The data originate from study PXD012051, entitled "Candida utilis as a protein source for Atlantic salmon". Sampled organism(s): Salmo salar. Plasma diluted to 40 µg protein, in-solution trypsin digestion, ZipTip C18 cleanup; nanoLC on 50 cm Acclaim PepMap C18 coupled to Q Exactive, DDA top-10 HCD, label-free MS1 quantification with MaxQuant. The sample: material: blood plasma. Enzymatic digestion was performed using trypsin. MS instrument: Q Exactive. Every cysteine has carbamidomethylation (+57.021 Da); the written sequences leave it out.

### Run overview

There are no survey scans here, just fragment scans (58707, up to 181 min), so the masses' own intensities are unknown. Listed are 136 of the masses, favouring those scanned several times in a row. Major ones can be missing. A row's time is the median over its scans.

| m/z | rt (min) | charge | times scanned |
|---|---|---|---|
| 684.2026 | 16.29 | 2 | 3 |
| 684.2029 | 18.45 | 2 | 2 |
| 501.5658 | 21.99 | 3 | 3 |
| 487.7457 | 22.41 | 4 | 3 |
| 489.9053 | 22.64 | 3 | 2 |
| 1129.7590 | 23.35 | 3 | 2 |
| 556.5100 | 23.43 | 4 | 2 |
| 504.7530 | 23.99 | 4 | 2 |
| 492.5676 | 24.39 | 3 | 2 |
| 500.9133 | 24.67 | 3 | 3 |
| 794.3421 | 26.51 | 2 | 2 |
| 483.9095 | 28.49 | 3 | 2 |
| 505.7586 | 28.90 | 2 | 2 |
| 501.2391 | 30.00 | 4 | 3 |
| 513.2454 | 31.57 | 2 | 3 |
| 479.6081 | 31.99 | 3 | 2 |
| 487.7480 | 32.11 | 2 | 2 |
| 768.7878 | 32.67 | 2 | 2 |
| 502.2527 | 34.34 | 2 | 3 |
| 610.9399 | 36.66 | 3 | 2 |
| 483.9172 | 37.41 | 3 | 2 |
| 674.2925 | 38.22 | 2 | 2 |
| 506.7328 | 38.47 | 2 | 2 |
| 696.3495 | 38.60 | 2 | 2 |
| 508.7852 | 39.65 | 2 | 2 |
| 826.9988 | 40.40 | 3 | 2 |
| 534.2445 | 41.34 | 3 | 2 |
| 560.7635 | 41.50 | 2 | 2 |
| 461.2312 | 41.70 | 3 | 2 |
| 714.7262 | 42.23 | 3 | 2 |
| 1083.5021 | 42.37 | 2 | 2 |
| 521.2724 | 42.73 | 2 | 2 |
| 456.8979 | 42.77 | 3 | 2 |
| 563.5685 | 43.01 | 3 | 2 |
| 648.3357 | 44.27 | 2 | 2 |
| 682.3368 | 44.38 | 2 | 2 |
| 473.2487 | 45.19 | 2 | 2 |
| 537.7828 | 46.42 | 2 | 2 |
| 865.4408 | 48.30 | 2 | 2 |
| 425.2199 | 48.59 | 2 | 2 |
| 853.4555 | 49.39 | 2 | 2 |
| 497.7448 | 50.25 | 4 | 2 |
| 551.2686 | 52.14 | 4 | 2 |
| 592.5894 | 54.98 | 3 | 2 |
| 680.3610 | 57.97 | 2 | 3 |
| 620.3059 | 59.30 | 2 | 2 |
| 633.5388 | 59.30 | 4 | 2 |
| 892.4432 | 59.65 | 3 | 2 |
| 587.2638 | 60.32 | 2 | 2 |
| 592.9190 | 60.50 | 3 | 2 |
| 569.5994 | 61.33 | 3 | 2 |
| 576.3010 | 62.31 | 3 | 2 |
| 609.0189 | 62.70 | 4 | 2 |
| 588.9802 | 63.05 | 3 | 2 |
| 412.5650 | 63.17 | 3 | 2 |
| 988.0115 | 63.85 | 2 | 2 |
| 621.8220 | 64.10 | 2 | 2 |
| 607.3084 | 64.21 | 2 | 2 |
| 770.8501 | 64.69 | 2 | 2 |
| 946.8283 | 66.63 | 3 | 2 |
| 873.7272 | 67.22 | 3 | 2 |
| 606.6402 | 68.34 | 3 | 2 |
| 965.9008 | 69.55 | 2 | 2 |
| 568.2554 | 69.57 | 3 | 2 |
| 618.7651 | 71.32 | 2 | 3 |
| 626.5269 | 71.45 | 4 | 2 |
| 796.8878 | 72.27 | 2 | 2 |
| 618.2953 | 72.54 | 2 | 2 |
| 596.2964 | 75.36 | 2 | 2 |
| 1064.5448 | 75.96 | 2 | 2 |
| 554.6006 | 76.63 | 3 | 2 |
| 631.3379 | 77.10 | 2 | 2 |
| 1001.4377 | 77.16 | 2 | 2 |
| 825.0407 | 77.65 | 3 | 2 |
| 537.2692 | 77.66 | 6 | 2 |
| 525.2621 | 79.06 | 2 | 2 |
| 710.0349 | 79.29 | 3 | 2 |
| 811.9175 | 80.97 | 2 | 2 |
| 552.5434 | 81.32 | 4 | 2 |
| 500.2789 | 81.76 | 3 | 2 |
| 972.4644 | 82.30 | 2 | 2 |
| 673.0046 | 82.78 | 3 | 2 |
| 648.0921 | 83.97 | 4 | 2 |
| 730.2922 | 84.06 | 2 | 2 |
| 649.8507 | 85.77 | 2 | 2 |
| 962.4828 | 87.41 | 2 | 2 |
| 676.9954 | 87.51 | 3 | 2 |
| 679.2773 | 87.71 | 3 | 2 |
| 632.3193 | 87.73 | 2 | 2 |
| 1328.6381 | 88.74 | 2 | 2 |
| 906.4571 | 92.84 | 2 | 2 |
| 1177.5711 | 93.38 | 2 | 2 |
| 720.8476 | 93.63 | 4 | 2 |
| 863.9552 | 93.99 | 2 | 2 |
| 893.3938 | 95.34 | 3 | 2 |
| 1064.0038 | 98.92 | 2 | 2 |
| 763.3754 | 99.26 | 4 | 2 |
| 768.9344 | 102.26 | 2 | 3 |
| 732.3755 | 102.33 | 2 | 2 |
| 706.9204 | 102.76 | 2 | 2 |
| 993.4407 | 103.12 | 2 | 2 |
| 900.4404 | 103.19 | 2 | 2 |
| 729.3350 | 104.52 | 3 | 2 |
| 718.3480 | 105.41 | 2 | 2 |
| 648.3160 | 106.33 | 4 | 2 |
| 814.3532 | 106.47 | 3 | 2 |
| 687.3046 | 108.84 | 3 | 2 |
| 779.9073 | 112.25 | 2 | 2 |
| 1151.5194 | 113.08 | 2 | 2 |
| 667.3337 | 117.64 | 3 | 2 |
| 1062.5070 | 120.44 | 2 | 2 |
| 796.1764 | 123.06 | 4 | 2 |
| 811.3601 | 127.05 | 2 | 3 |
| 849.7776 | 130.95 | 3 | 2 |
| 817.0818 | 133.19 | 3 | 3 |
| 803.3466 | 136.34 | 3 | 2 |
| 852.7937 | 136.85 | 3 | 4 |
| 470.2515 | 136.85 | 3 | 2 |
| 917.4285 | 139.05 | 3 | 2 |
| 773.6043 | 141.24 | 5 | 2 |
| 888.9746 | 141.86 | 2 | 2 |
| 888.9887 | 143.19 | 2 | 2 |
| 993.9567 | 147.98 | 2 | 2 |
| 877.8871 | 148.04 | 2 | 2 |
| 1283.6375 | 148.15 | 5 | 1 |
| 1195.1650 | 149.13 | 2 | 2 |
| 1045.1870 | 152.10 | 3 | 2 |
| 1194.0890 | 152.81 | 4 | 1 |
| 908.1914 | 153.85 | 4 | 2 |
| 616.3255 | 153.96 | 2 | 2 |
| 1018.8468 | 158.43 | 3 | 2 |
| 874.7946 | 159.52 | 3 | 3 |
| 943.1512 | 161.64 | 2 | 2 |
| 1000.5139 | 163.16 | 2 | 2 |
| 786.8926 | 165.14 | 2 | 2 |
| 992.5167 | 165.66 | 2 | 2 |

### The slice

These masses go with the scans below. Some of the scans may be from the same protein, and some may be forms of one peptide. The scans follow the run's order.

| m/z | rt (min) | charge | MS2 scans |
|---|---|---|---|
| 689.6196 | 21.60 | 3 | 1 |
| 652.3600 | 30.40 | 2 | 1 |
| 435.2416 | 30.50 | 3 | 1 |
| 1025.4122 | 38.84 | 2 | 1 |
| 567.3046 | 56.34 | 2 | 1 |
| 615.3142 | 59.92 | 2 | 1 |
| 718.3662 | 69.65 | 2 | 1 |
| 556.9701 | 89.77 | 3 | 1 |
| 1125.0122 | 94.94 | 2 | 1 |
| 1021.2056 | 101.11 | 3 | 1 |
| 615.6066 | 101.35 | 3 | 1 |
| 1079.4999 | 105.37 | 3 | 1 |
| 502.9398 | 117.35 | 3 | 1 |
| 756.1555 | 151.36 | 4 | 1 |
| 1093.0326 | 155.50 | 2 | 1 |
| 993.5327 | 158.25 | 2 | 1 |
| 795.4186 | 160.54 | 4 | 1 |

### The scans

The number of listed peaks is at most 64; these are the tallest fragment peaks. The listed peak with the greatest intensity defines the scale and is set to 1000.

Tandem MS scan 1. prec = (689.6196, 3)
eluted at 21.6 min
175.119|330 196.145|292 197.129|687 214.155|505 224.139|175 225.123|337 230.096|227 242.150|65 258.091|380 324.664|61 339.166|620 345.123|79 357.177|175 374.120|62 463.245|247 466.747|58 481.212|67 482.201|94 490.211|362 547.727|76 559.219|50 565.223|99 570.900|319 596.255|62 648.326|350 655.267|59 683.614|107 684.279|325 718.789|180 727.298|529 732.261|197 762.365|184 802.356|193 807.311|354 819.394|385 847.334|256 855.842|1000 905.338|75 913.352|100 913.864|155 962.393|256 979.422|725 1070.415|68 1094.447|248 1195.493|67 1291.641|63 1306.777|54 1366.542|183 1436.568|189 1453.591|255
Ions assigned: 175.119 [y1] | 214.155 [a2] | 224.139 [b2-H2O] | 225.123 [b2-NH3] | 230.096 [internal-PC-CO] | 242.150 [b2] | 258.091 [internal-PC] | 324.664 [y5 2+] | 339.166 [b3-H2O] | 345.123 [internal-PCS] | 357.177 [b3] | 463.245 [y3] | 490.211 [y8 2+] | 547.727 [y9 2+] | 570.900 [y15 3+] | 596.255 [b5-H2O] | 648.326 [y5] | 655.267 [y11 2+] | 683.614 [precursor-H2O 3+] | 718.789 [y13-NH3 2+] | 727.298 [y13 2+] | 762.365 [y6] | 802.356 [y7-NH3] | 807.311 [y14 2+] | 819.394 [y7] | 847.334 [y15-NH3 2+] | 855.842 [y15 2+] | 913.352 [y16 2+] | 962.393 [y8-NH3] | 979.422 [y8] | 1070.415 [b10-H2O] | 1094.447 [y9] | 1195.493 [y10] | 1366.542 [y12] | 1436.568 [y13-NH3] | 1453.591 [y13]
Proposed sequence: QLDPCSGNTDCGNGQCKR - 99%
Protein: EGF-like domain-containing protein (LOC106606371, A0A1S3S0Q1)

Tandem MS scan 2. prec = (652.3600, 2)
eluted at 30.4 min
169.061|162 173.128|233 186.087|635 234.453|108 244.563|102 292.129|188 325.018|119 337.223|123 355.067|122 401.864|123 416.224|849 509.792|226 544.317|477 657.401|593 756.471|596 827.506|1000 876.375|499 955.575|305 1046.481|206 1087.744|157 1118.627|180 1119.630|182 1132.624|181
Ions assigned: 169.061 [b2-NH3] | 186.087 [b2] | 292.129 [internal-QY] | 416.224 [y4] | 544.317 [y5] | 657.401 [y6] | 756.471 [y7] | 827.506 [y8] | 955.575 [y9] | 1118.627 [y10] | 1119.630 [y10 isotope]
Proposed sequence: GQYQAVLKPGSR - 99%
Protein: Apolipoprotein F (APOF, B5X1J5)

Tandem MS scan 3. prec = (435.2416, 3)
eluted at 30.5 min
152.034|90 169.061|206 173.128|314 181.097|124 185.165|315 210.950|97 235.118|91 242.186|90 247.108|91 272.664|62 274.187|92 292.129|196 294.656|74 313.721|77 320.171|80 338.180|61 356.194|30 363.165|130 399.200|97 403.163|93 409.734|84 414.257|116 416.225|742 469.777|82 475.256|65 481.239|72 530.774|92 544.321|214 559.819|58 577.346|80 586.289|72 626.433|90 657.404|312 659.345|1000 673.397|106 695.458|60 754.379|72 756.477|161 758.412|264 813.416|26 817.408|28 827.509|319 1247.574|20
The same neutral mass as scan 2, at another charge and at about the same time. Recurring here: scan 2's y4, y5, y6, y7 and y8.
Ions assigned: 169.061 [b2-NH3] | 272.664 [y5 2+] | 363.165 [internal-YQA] | 399.200 [y4-NH3] | 414.257 [y8 2+] | 416.225 [y4] | 469.777 [y9-NH3 2+] | 544.321 [y5] | 559.819 [y10 2+] | 657.404 [y6] | 756.477 [y7] | 827.509 [y8]
Proposed sequence: GQYQAVLKPGSR - 99%
Protein: Apolipoprotein F (APOF, B5X1J5)

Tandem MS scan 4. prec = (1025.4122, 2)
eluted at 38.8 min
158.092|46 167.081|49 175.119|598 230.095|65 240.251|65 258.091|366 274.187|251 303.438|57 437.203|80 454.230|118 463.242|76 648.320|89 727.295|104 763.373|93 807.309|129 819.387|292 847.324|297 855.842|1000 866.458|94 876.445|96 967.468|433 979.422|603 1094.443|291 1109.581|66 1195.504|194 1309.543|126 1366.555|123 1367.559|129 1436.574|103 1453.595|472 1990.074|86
Compared with scan 1, the neutral mass is about 17.03 Da lighter. Recurring here: that scan's y8, y9, y10, y12, y13, y13 2+, y14 2+ and y15 2+.
Ions assigned: 158.092 [y1-NH3] | 175.119 [y1] | 230.095 [internal-PC-CO] | 258.091 [internal-PC] | 437.203 [b4] | 463.242 [y3] | 648.320 [y5] | 727.295 [y13 2+] | 807.309 [y14 2+] | 819.387 [y7] | 847.324 [y15-NH3 2+] | 855.842 [y15 2+] | 979.422 [y8] | 1094.443 [y9] | 1195.504 [y10] | 1309.543 [y11] | 1366.555 [y12] | 1367.559 [y12 isotope] | 1436.574 [y13-NH3] | 1453.595 [y13]
Proposed sequence: (pyro)-QLDPCSGNTDCGNGQCKR - 99%
Protein: EGF-like domain-containing protein (LOC106606371, A0A1S3S0Q1)

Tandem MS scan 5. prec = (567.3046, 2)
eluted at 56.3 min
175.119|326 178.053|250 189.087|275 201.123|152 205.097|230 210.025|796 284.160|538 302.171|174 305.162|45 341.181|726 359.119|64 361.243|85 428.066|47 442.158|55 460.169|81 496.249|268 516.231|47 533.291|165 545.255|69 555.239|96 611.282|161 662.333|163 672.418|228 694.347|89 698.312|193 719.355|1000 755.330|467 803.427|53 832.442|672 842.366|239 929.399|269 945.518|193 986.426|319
Ions assigned: 189.087 [b2] | 284.160 [b3-H2O] | 302.171 [b3] | 359.119 [internal-GEGD] | 361.243 [y3] | 533.291 [y5] | 662.333 [y6] | 719.355 [y7] | 832.442 [y8] | 945.518 [y9]
Proposed sequence: TSILGEGDTIK - 99%
Protein: Apolipoprotein F (APOF, B5X1J5)

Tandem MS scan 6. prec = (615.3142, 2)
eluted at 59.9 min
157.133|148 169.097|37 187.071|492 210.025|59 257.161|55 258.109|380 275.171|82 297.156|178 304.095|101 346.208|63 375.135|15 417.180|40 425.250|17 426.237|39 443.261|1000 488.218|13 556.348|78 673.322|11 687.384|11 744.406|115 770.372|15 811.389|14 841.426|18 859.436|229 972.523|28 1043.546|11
Ions assigned: 169.097 [internal-PA] | 187.071 [b2] | 257.161 [y2-H2O] | 258.109 [b3] | 275.171 [y2] | 297.156 [internal-PAQ] | 304.095 [internal-DGM] | 346.208 [y3] | 417.180 [internal-IDGM] | 425.250 [y4-H2O] | 426.237 [y4-NH3] | 443.261 [y4] | 556.348 [y5] | 687.384 [y6] | 744.406 [y7] | 841.426 [y8-H2O] | 859.436 [y8] | 972.523 [y9] | 1043.546 [y10]
Proposed sequence: GEAIDGMIPAQK - 99%
Protein: creatine kinase (ckm2, B5DGP0)

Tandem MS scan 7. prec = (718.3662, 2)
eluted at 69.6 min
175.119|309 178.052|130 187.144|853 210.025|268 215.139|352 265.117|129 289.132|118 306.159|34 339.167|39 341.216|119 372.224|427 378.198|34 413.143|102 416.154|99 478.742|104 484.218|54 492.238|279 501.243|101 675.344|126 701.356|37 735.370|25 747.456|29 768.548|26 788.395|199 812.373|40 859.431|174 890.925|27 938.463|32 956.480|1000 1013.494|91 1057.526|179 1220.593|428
Ions assigned: no ion series assigned
Proposed sequence: no reliable match

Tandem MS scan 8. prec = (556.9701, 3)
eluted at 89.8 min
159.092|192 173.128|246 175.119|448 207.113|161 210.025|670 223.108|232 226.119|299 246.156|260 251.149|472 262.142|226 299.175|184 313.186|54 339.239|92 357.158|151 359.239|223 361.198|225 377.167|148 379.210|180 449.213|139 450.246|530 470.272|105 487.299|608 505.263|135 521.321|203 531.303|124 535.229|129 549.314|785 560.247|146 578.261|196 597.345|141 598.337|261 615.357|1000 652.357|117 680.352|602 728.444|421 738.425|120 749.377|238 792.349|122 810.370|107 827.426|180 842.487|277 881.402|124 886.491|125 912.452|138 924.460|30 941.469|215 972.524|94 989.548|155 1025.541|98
Ions assigned: 175.119 [y1] | 246.156 [y2] | 251.149 [b2] | 313.186 [internal-LQA] | 359.239 [y3] | 361.198 [b3-H2O] | 379.210 [b3] | 450.246 [b4] | 470.272 [y4-NH3] | 487.299 [y4] | 521.321 [a5] | 531.303 [b5-H2O] | 549.314 [b5] | 598.337 [y5-NH3] | 615.357 [y5] | 652.357 [a6] | 680.352 [b6] | 728.444 [y6] | 827.426 [b7] | 842.487 [y7] | 941.469 [b8] | 972.524 [y8-NH3] | 989.548 [y8]
Proposed sequence: HLQAVMFNIQQLAR - 99%
Protein: Apolipoprotein F (APOF, B5X1J5)

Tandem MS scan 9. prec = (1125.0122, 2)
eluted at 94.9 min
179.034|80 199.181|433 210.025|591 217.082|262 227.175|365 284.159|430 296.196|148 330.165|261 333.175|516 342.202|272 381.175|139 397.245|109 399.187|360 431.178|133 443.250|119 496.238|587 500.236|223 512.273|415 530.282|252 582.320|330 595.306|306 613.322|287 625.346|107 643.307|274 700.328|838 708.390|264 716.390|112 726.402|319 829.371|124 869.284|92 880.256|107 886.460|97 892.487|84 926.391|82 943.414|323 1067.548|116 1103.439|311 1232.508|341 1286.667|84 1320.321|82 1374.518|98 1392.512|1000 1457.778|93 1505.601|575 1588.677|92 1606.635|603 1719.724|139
Ions assigned: 199.181 [a2] | 217.082 [internal-DT] | 227.175 [b2] | 330.165 [internal-LDT] | 333.175 [y3] | 342.202 [b3] | 443.250 [b4] | 496.238 [y4] | 512.273 [b5-H2O] | 530.282 [b5] | 625.346 [b6-H2O] | 643.307 [y5] | 700.328 [y6] | 726.402 [b7-H2O] | 829.371 [y7] | 926.391 [y8-NH3] | 943.414 [y8] | 1103.439 [y9] | 1374.518 [y11-H2O] | 1392.512 [y11] | 1505.601 [y12] | 1588.677 [b14-H2O] | 1606.635 [y13] | 1719.724 [y14]
Proposed sequence: ILDTSLTICECNEGFYGEK - 99%
Protein: EGF-like domain-containing protein (LOC106606371, A0A1S3S0Q1)

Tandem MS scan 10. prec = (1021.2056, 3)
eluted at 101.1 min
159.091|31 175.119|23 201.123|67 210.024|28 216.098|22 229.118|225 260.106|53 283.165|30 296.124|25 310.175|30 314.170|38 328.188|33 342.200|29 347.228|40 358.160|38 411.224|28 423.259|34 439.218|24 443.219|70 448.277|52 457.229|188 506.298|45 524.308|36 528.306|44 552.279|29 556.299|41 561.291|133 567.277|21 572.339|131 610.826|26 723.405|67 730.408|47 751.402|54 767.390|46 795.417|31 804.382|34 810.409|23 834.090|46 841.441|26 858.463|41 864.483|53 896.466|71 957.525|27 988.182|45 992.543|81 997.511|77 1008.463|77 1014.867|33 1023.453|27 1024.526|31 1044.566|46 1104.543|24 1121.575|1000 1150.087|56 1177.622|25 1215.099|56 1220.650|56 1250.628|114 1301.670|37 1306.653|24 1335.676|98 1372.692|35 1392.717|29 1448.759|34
Ions assigned: no ion series assigned
Proposed sequence: no confident match

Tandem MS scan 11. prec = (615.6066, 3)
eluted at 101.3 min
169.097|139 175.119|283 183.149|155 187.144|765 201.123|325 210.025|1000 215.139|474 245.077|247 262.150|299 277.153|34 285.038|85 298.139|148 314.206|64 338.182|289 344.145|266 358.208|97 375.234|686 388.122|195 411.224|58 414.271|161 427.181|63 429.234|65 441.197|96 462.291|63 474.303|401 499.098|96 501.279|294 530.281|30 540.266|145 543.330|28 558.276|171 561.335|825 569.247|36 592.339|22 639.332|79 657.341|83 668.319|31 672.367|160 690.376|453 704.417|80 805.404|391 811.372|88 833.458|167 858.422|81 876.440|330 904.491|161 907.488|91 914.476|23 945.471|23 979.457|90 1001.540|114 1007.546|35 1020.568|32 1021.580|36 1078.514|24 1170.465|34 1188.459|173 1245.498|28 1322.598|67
Ions assigned: no ion series assigned
Proposed sequence: none found

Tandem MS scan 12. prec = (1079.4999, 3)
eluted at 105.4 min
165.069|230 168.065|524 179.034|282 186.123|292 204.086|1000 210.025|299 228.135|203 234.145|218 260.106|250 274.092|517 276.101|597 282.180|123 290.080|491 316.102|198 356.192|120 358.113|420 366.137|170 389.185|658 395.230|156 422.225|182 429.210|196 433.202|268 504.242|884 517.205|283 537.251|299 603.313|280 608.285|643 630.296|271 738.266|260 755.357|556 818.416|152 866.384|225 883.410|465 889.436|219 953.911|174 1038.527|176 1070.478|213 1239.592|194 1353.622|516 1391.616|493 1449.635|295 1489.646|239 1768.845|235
Ions assigned: 290.080 [b2] | 433.202 [y5] | 504.242 [y6] | 517.205 [b4] | 603.313 [y7] | 630.296 [b5] | 818.416 [y9] | 889.436 [y10]
Proposed sequence: CEINIQDDVMTVNVNVGEDAEASQVAGGKDG isolated at M+2 - 75%; else CEINIQDDVMTVNVN(deam)VGEDAEASQVAGGKDG isolated at M+1 - 5%; else none of these - 20%
Deamidation and a 13C precursor both add about 1 Da.
Protein: EGF-like domain-containing protein (LOC106606371, A0A1S3S0Q1)

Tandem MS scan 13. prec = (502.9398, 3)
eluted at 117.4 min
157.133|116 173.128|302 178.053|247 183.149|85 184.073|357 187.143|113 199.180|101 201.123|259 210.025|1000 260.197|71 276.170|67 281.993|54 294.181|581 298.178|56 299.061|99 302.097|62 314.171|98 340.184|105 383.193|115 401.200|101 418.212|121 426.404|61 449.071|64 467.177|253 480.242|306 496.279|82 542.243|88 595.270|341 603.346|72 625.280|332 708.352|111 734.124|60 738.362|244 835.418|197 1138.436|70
Ions assigned: 173.128 [a2] | 201.123 [b2] | 276.170 [y2-H2O] | 294.181 [y2] | 302.097 [internal-DGE] | 314.171 [internal-IEA] | 401.200 [internal-SIEA] | 480.242 [y4] | 496.279 [b5-H2O] | 595.270 [y5] | 708.352 [y6]
Proposed sequence: LSIEALATLDGEFK - 90%
Protein: a variant or close relative of creatine kinase (ckm2, B5DGP0)

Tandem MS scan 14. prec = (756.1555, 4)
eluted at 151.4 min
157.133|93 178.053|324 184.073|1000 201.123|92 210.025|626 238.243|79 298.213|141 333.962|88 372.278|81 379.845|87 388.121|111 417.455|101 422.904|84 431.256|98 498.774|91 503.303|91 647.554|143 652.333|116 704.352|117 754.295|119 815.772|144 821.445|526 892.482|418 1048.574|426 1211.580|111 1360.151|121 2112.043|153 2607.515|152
Ions assigned: 157.133 [a2] | 298.213 [b3] | 431.256 [y5] | 821.445 [y9] | 892.482 [y10] | 1048.574 [y12]
Proposed sequence: AILSAVDLGTDALM(ox)AVTGGTVGVAGYVAGAGVK isolated at M+1 - 60%; else none of these - 40%
Protein: Apolipoprotein F (APOF, B5X1J5), if the peptide is right

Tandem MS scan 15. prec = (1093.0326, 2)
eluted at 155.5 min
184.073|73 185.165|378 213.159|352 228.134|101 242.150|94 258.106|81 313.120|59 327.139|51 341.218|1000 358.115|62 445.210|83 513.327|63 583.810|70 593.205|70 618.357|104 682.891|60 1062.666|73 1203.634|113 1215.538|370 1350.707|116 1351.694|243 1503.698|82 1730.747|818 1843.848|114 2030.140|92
Ions assigned: 228.134 [b2] | 242.150 [internal-QL] | 341.218 [b3] | 1730.747 [y13] | 1843.848 [y14]
Proposed sequence: VQLIELENM(ox)ETDEYKWK isolated at M+1 - 20%; else VQLLELENM(ox)ETDEYKWK isolated at M+1 - 20%; else none of these - 60%
Mass alone cannot separate the I and L versions.
Protein: Trichohyalin (LOC123733131, A0ABM3EBM2), if the peptide is right

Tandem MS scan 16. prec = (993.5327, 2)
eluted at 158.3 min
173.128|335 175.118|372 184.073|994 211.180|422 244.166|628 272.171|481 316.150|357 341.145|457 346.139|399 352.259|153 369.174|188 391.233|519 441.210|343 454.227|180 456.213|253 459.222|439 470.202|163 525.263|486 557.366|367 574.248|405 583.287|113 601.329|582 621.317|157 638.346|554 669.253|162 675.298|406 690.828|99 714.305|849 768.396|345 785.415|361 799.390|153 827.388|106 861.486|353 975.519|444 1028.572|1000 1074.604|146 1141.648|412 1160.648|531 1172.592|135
Ions assigned: 244.166 [y2] | 316.150 [internal-SLD] | 341.145 [internal-PEN] | 346.139 [b3] | 391.233 [y3] | 441.210 [b4-H2O] | 454.227 [internal-LPEN] | 459.222 [b4] | 525.263 [internal-PENIA] | 574.248 [b5] | 638.346 [internal-PENIAI] | 675.298 [b6] | 714.305 [b7-H2O] | 827.388 [b8-H2O] | 1028.572 [y9] | 1141.648 [y10]
Proposed sequence: (pyro)-QFSLDTGILPENIAIFPK - 90%
Protein: Lipocalin (LIPO, B5XB90)

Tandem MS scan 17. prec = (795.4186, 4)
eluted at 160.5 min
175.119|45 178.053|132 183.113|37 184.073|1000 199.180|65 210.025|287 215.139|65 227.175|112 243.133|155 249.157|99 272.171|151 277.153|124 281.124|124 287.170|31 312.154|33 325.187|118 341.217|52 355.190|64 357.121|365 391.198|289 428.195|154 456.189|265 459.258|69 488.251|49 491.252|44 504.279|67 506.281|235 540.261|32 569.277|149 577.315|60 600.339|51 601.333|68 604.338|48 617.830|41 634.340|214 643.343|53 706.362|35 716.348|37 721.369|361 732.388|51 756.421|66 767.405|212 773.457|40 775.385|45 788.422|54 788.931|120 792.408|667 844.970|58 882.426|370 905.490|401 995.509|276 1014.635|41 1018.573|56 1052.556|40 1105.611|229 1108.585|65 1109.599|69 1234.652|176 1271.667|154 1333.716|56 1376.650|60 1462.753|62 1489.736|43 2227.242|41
Ions assigned: 175.119 [y1] | 199.180 [internal-LL-CO] | 215.139 [internal-EL-CO] | 227.175 [internal-LL] | 243.133 [internal-EL] | 249.157 [a2] | 272.171 [y2] | 277.153 [b2] | 341.217 [internal-NLL] | 391.198 [b3] | 488.251 [y14 3+] | 504.279 [b4] | 506.281 [y4] | 577.315 [y5] | 600.339 [b5-NH3] | 601.333 [y17 3+] | 617.830 [y12 2+] | 634.340 [y6] | 721.369 [y7] | 756.421 [b7-NH3] | 773.457 [b7] | 775.385 [y8-NH3] | 788.422 [y15 2+] | 788.931 [y15 2+ isotope] | 792.408 [y8] | 844.970 [y16 2+] | 905.490 [y9] | 1018.573 [y10] | 1105.611 [y11] | 1234.652 [y12] | 1333.716 [y13] | 1376.650 [b12] | 1462.753 [y14] | 1489.736 [b13]
Proposed sequence: LYNLLGVEDTEELLIEVESLIASGAPHPR isolated at M+1 - 99%
Protein: Apolipoprotein F (APOF, B5X1J5)

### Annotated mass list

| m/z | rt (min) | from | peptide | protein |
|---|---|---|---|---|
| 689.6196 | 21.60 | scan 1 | QLDPCSGNTDCGNGQCKR | EGF-like domain-containing protein (A0A1S3S0Q1) |
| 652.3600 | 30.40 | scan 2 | GQYQAVLKPGSR | APOF |
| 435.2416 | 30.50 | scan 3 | GQYQAVLKPGSR | APOF |
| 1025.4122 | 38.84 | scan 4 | (pyro)-QLDPCSGNTDCGNGQCKR | EGF-like domain-containing protein (A0A1S3S0Q1) |
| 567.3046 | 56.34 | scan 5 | TSILGEGDTIK | APOF |
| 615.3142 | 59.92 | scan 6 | GEAIDGMIPAQK | ckm2 |
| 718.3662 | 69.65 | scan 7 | unlabelled | - |
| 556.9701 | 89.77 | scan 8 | HLQAVMFNIQQLAR | APOF |
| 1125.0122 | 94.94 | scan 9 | ILDTSLTICECNEGFYGEK | EGF-like domain-containing protein (A0A1S3S0Q1) |
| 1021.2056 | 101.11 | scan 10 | unlabelled | - |
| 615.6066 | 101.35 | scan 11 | unlabelled | - |
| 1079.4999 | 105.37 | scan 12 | CEINIQDDVMTVNVNVGEDAEASQVAGGKDG isolated at M+2 (uncertain) | EGF-like domain-containing protein (A0A1S3S0Q1) |
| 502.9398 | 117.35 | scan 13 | LSIEALATLDGEFK | a variant or close relative of ckm2 |
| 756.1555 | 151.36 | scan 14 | AILSAVDLGTDALM(ox)AVTGGTVGVAGYVAGAGVK isolated at M+1 (uncertain) | APOF, if the peptide is right |
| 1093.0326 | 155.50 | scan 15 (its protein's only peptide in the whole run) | VQLIELENM(ox)ETDEYKWK isolated at M+1 (only a guess) | Trichohyalin (A0ABM3EBM2), if the peptide is right (rests on one peptide) |
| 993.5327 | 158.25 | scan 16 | (pyro)-QFSLDTGILPENIAIFPK | LIPO |
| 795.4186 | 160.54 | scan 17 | LYNLLGVEDTEELLIEVESLIASGAPHPR isolated at M+1 | APOF |

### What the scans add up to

- Scans 1, 4, 9 and 12: 3 peptides of EGF-like domain-containing protein (LOC106606371, A0A1S3S0Q1). These scans cover residues 445-512 of its 512 residues.
- Scans 2, 3, 5, 8 and 17: 4 peptides of Apolipoprotein F (APOF, B5X1J5). These scans cover residues 38-48, 156-184, 201-214 and 278-289 of its 438 residues. Scan 14 may belong here too.
- Scans 6 and 13: 2 peptides of creatine kinase (ckm2, B5DGP0) or of its close relatives.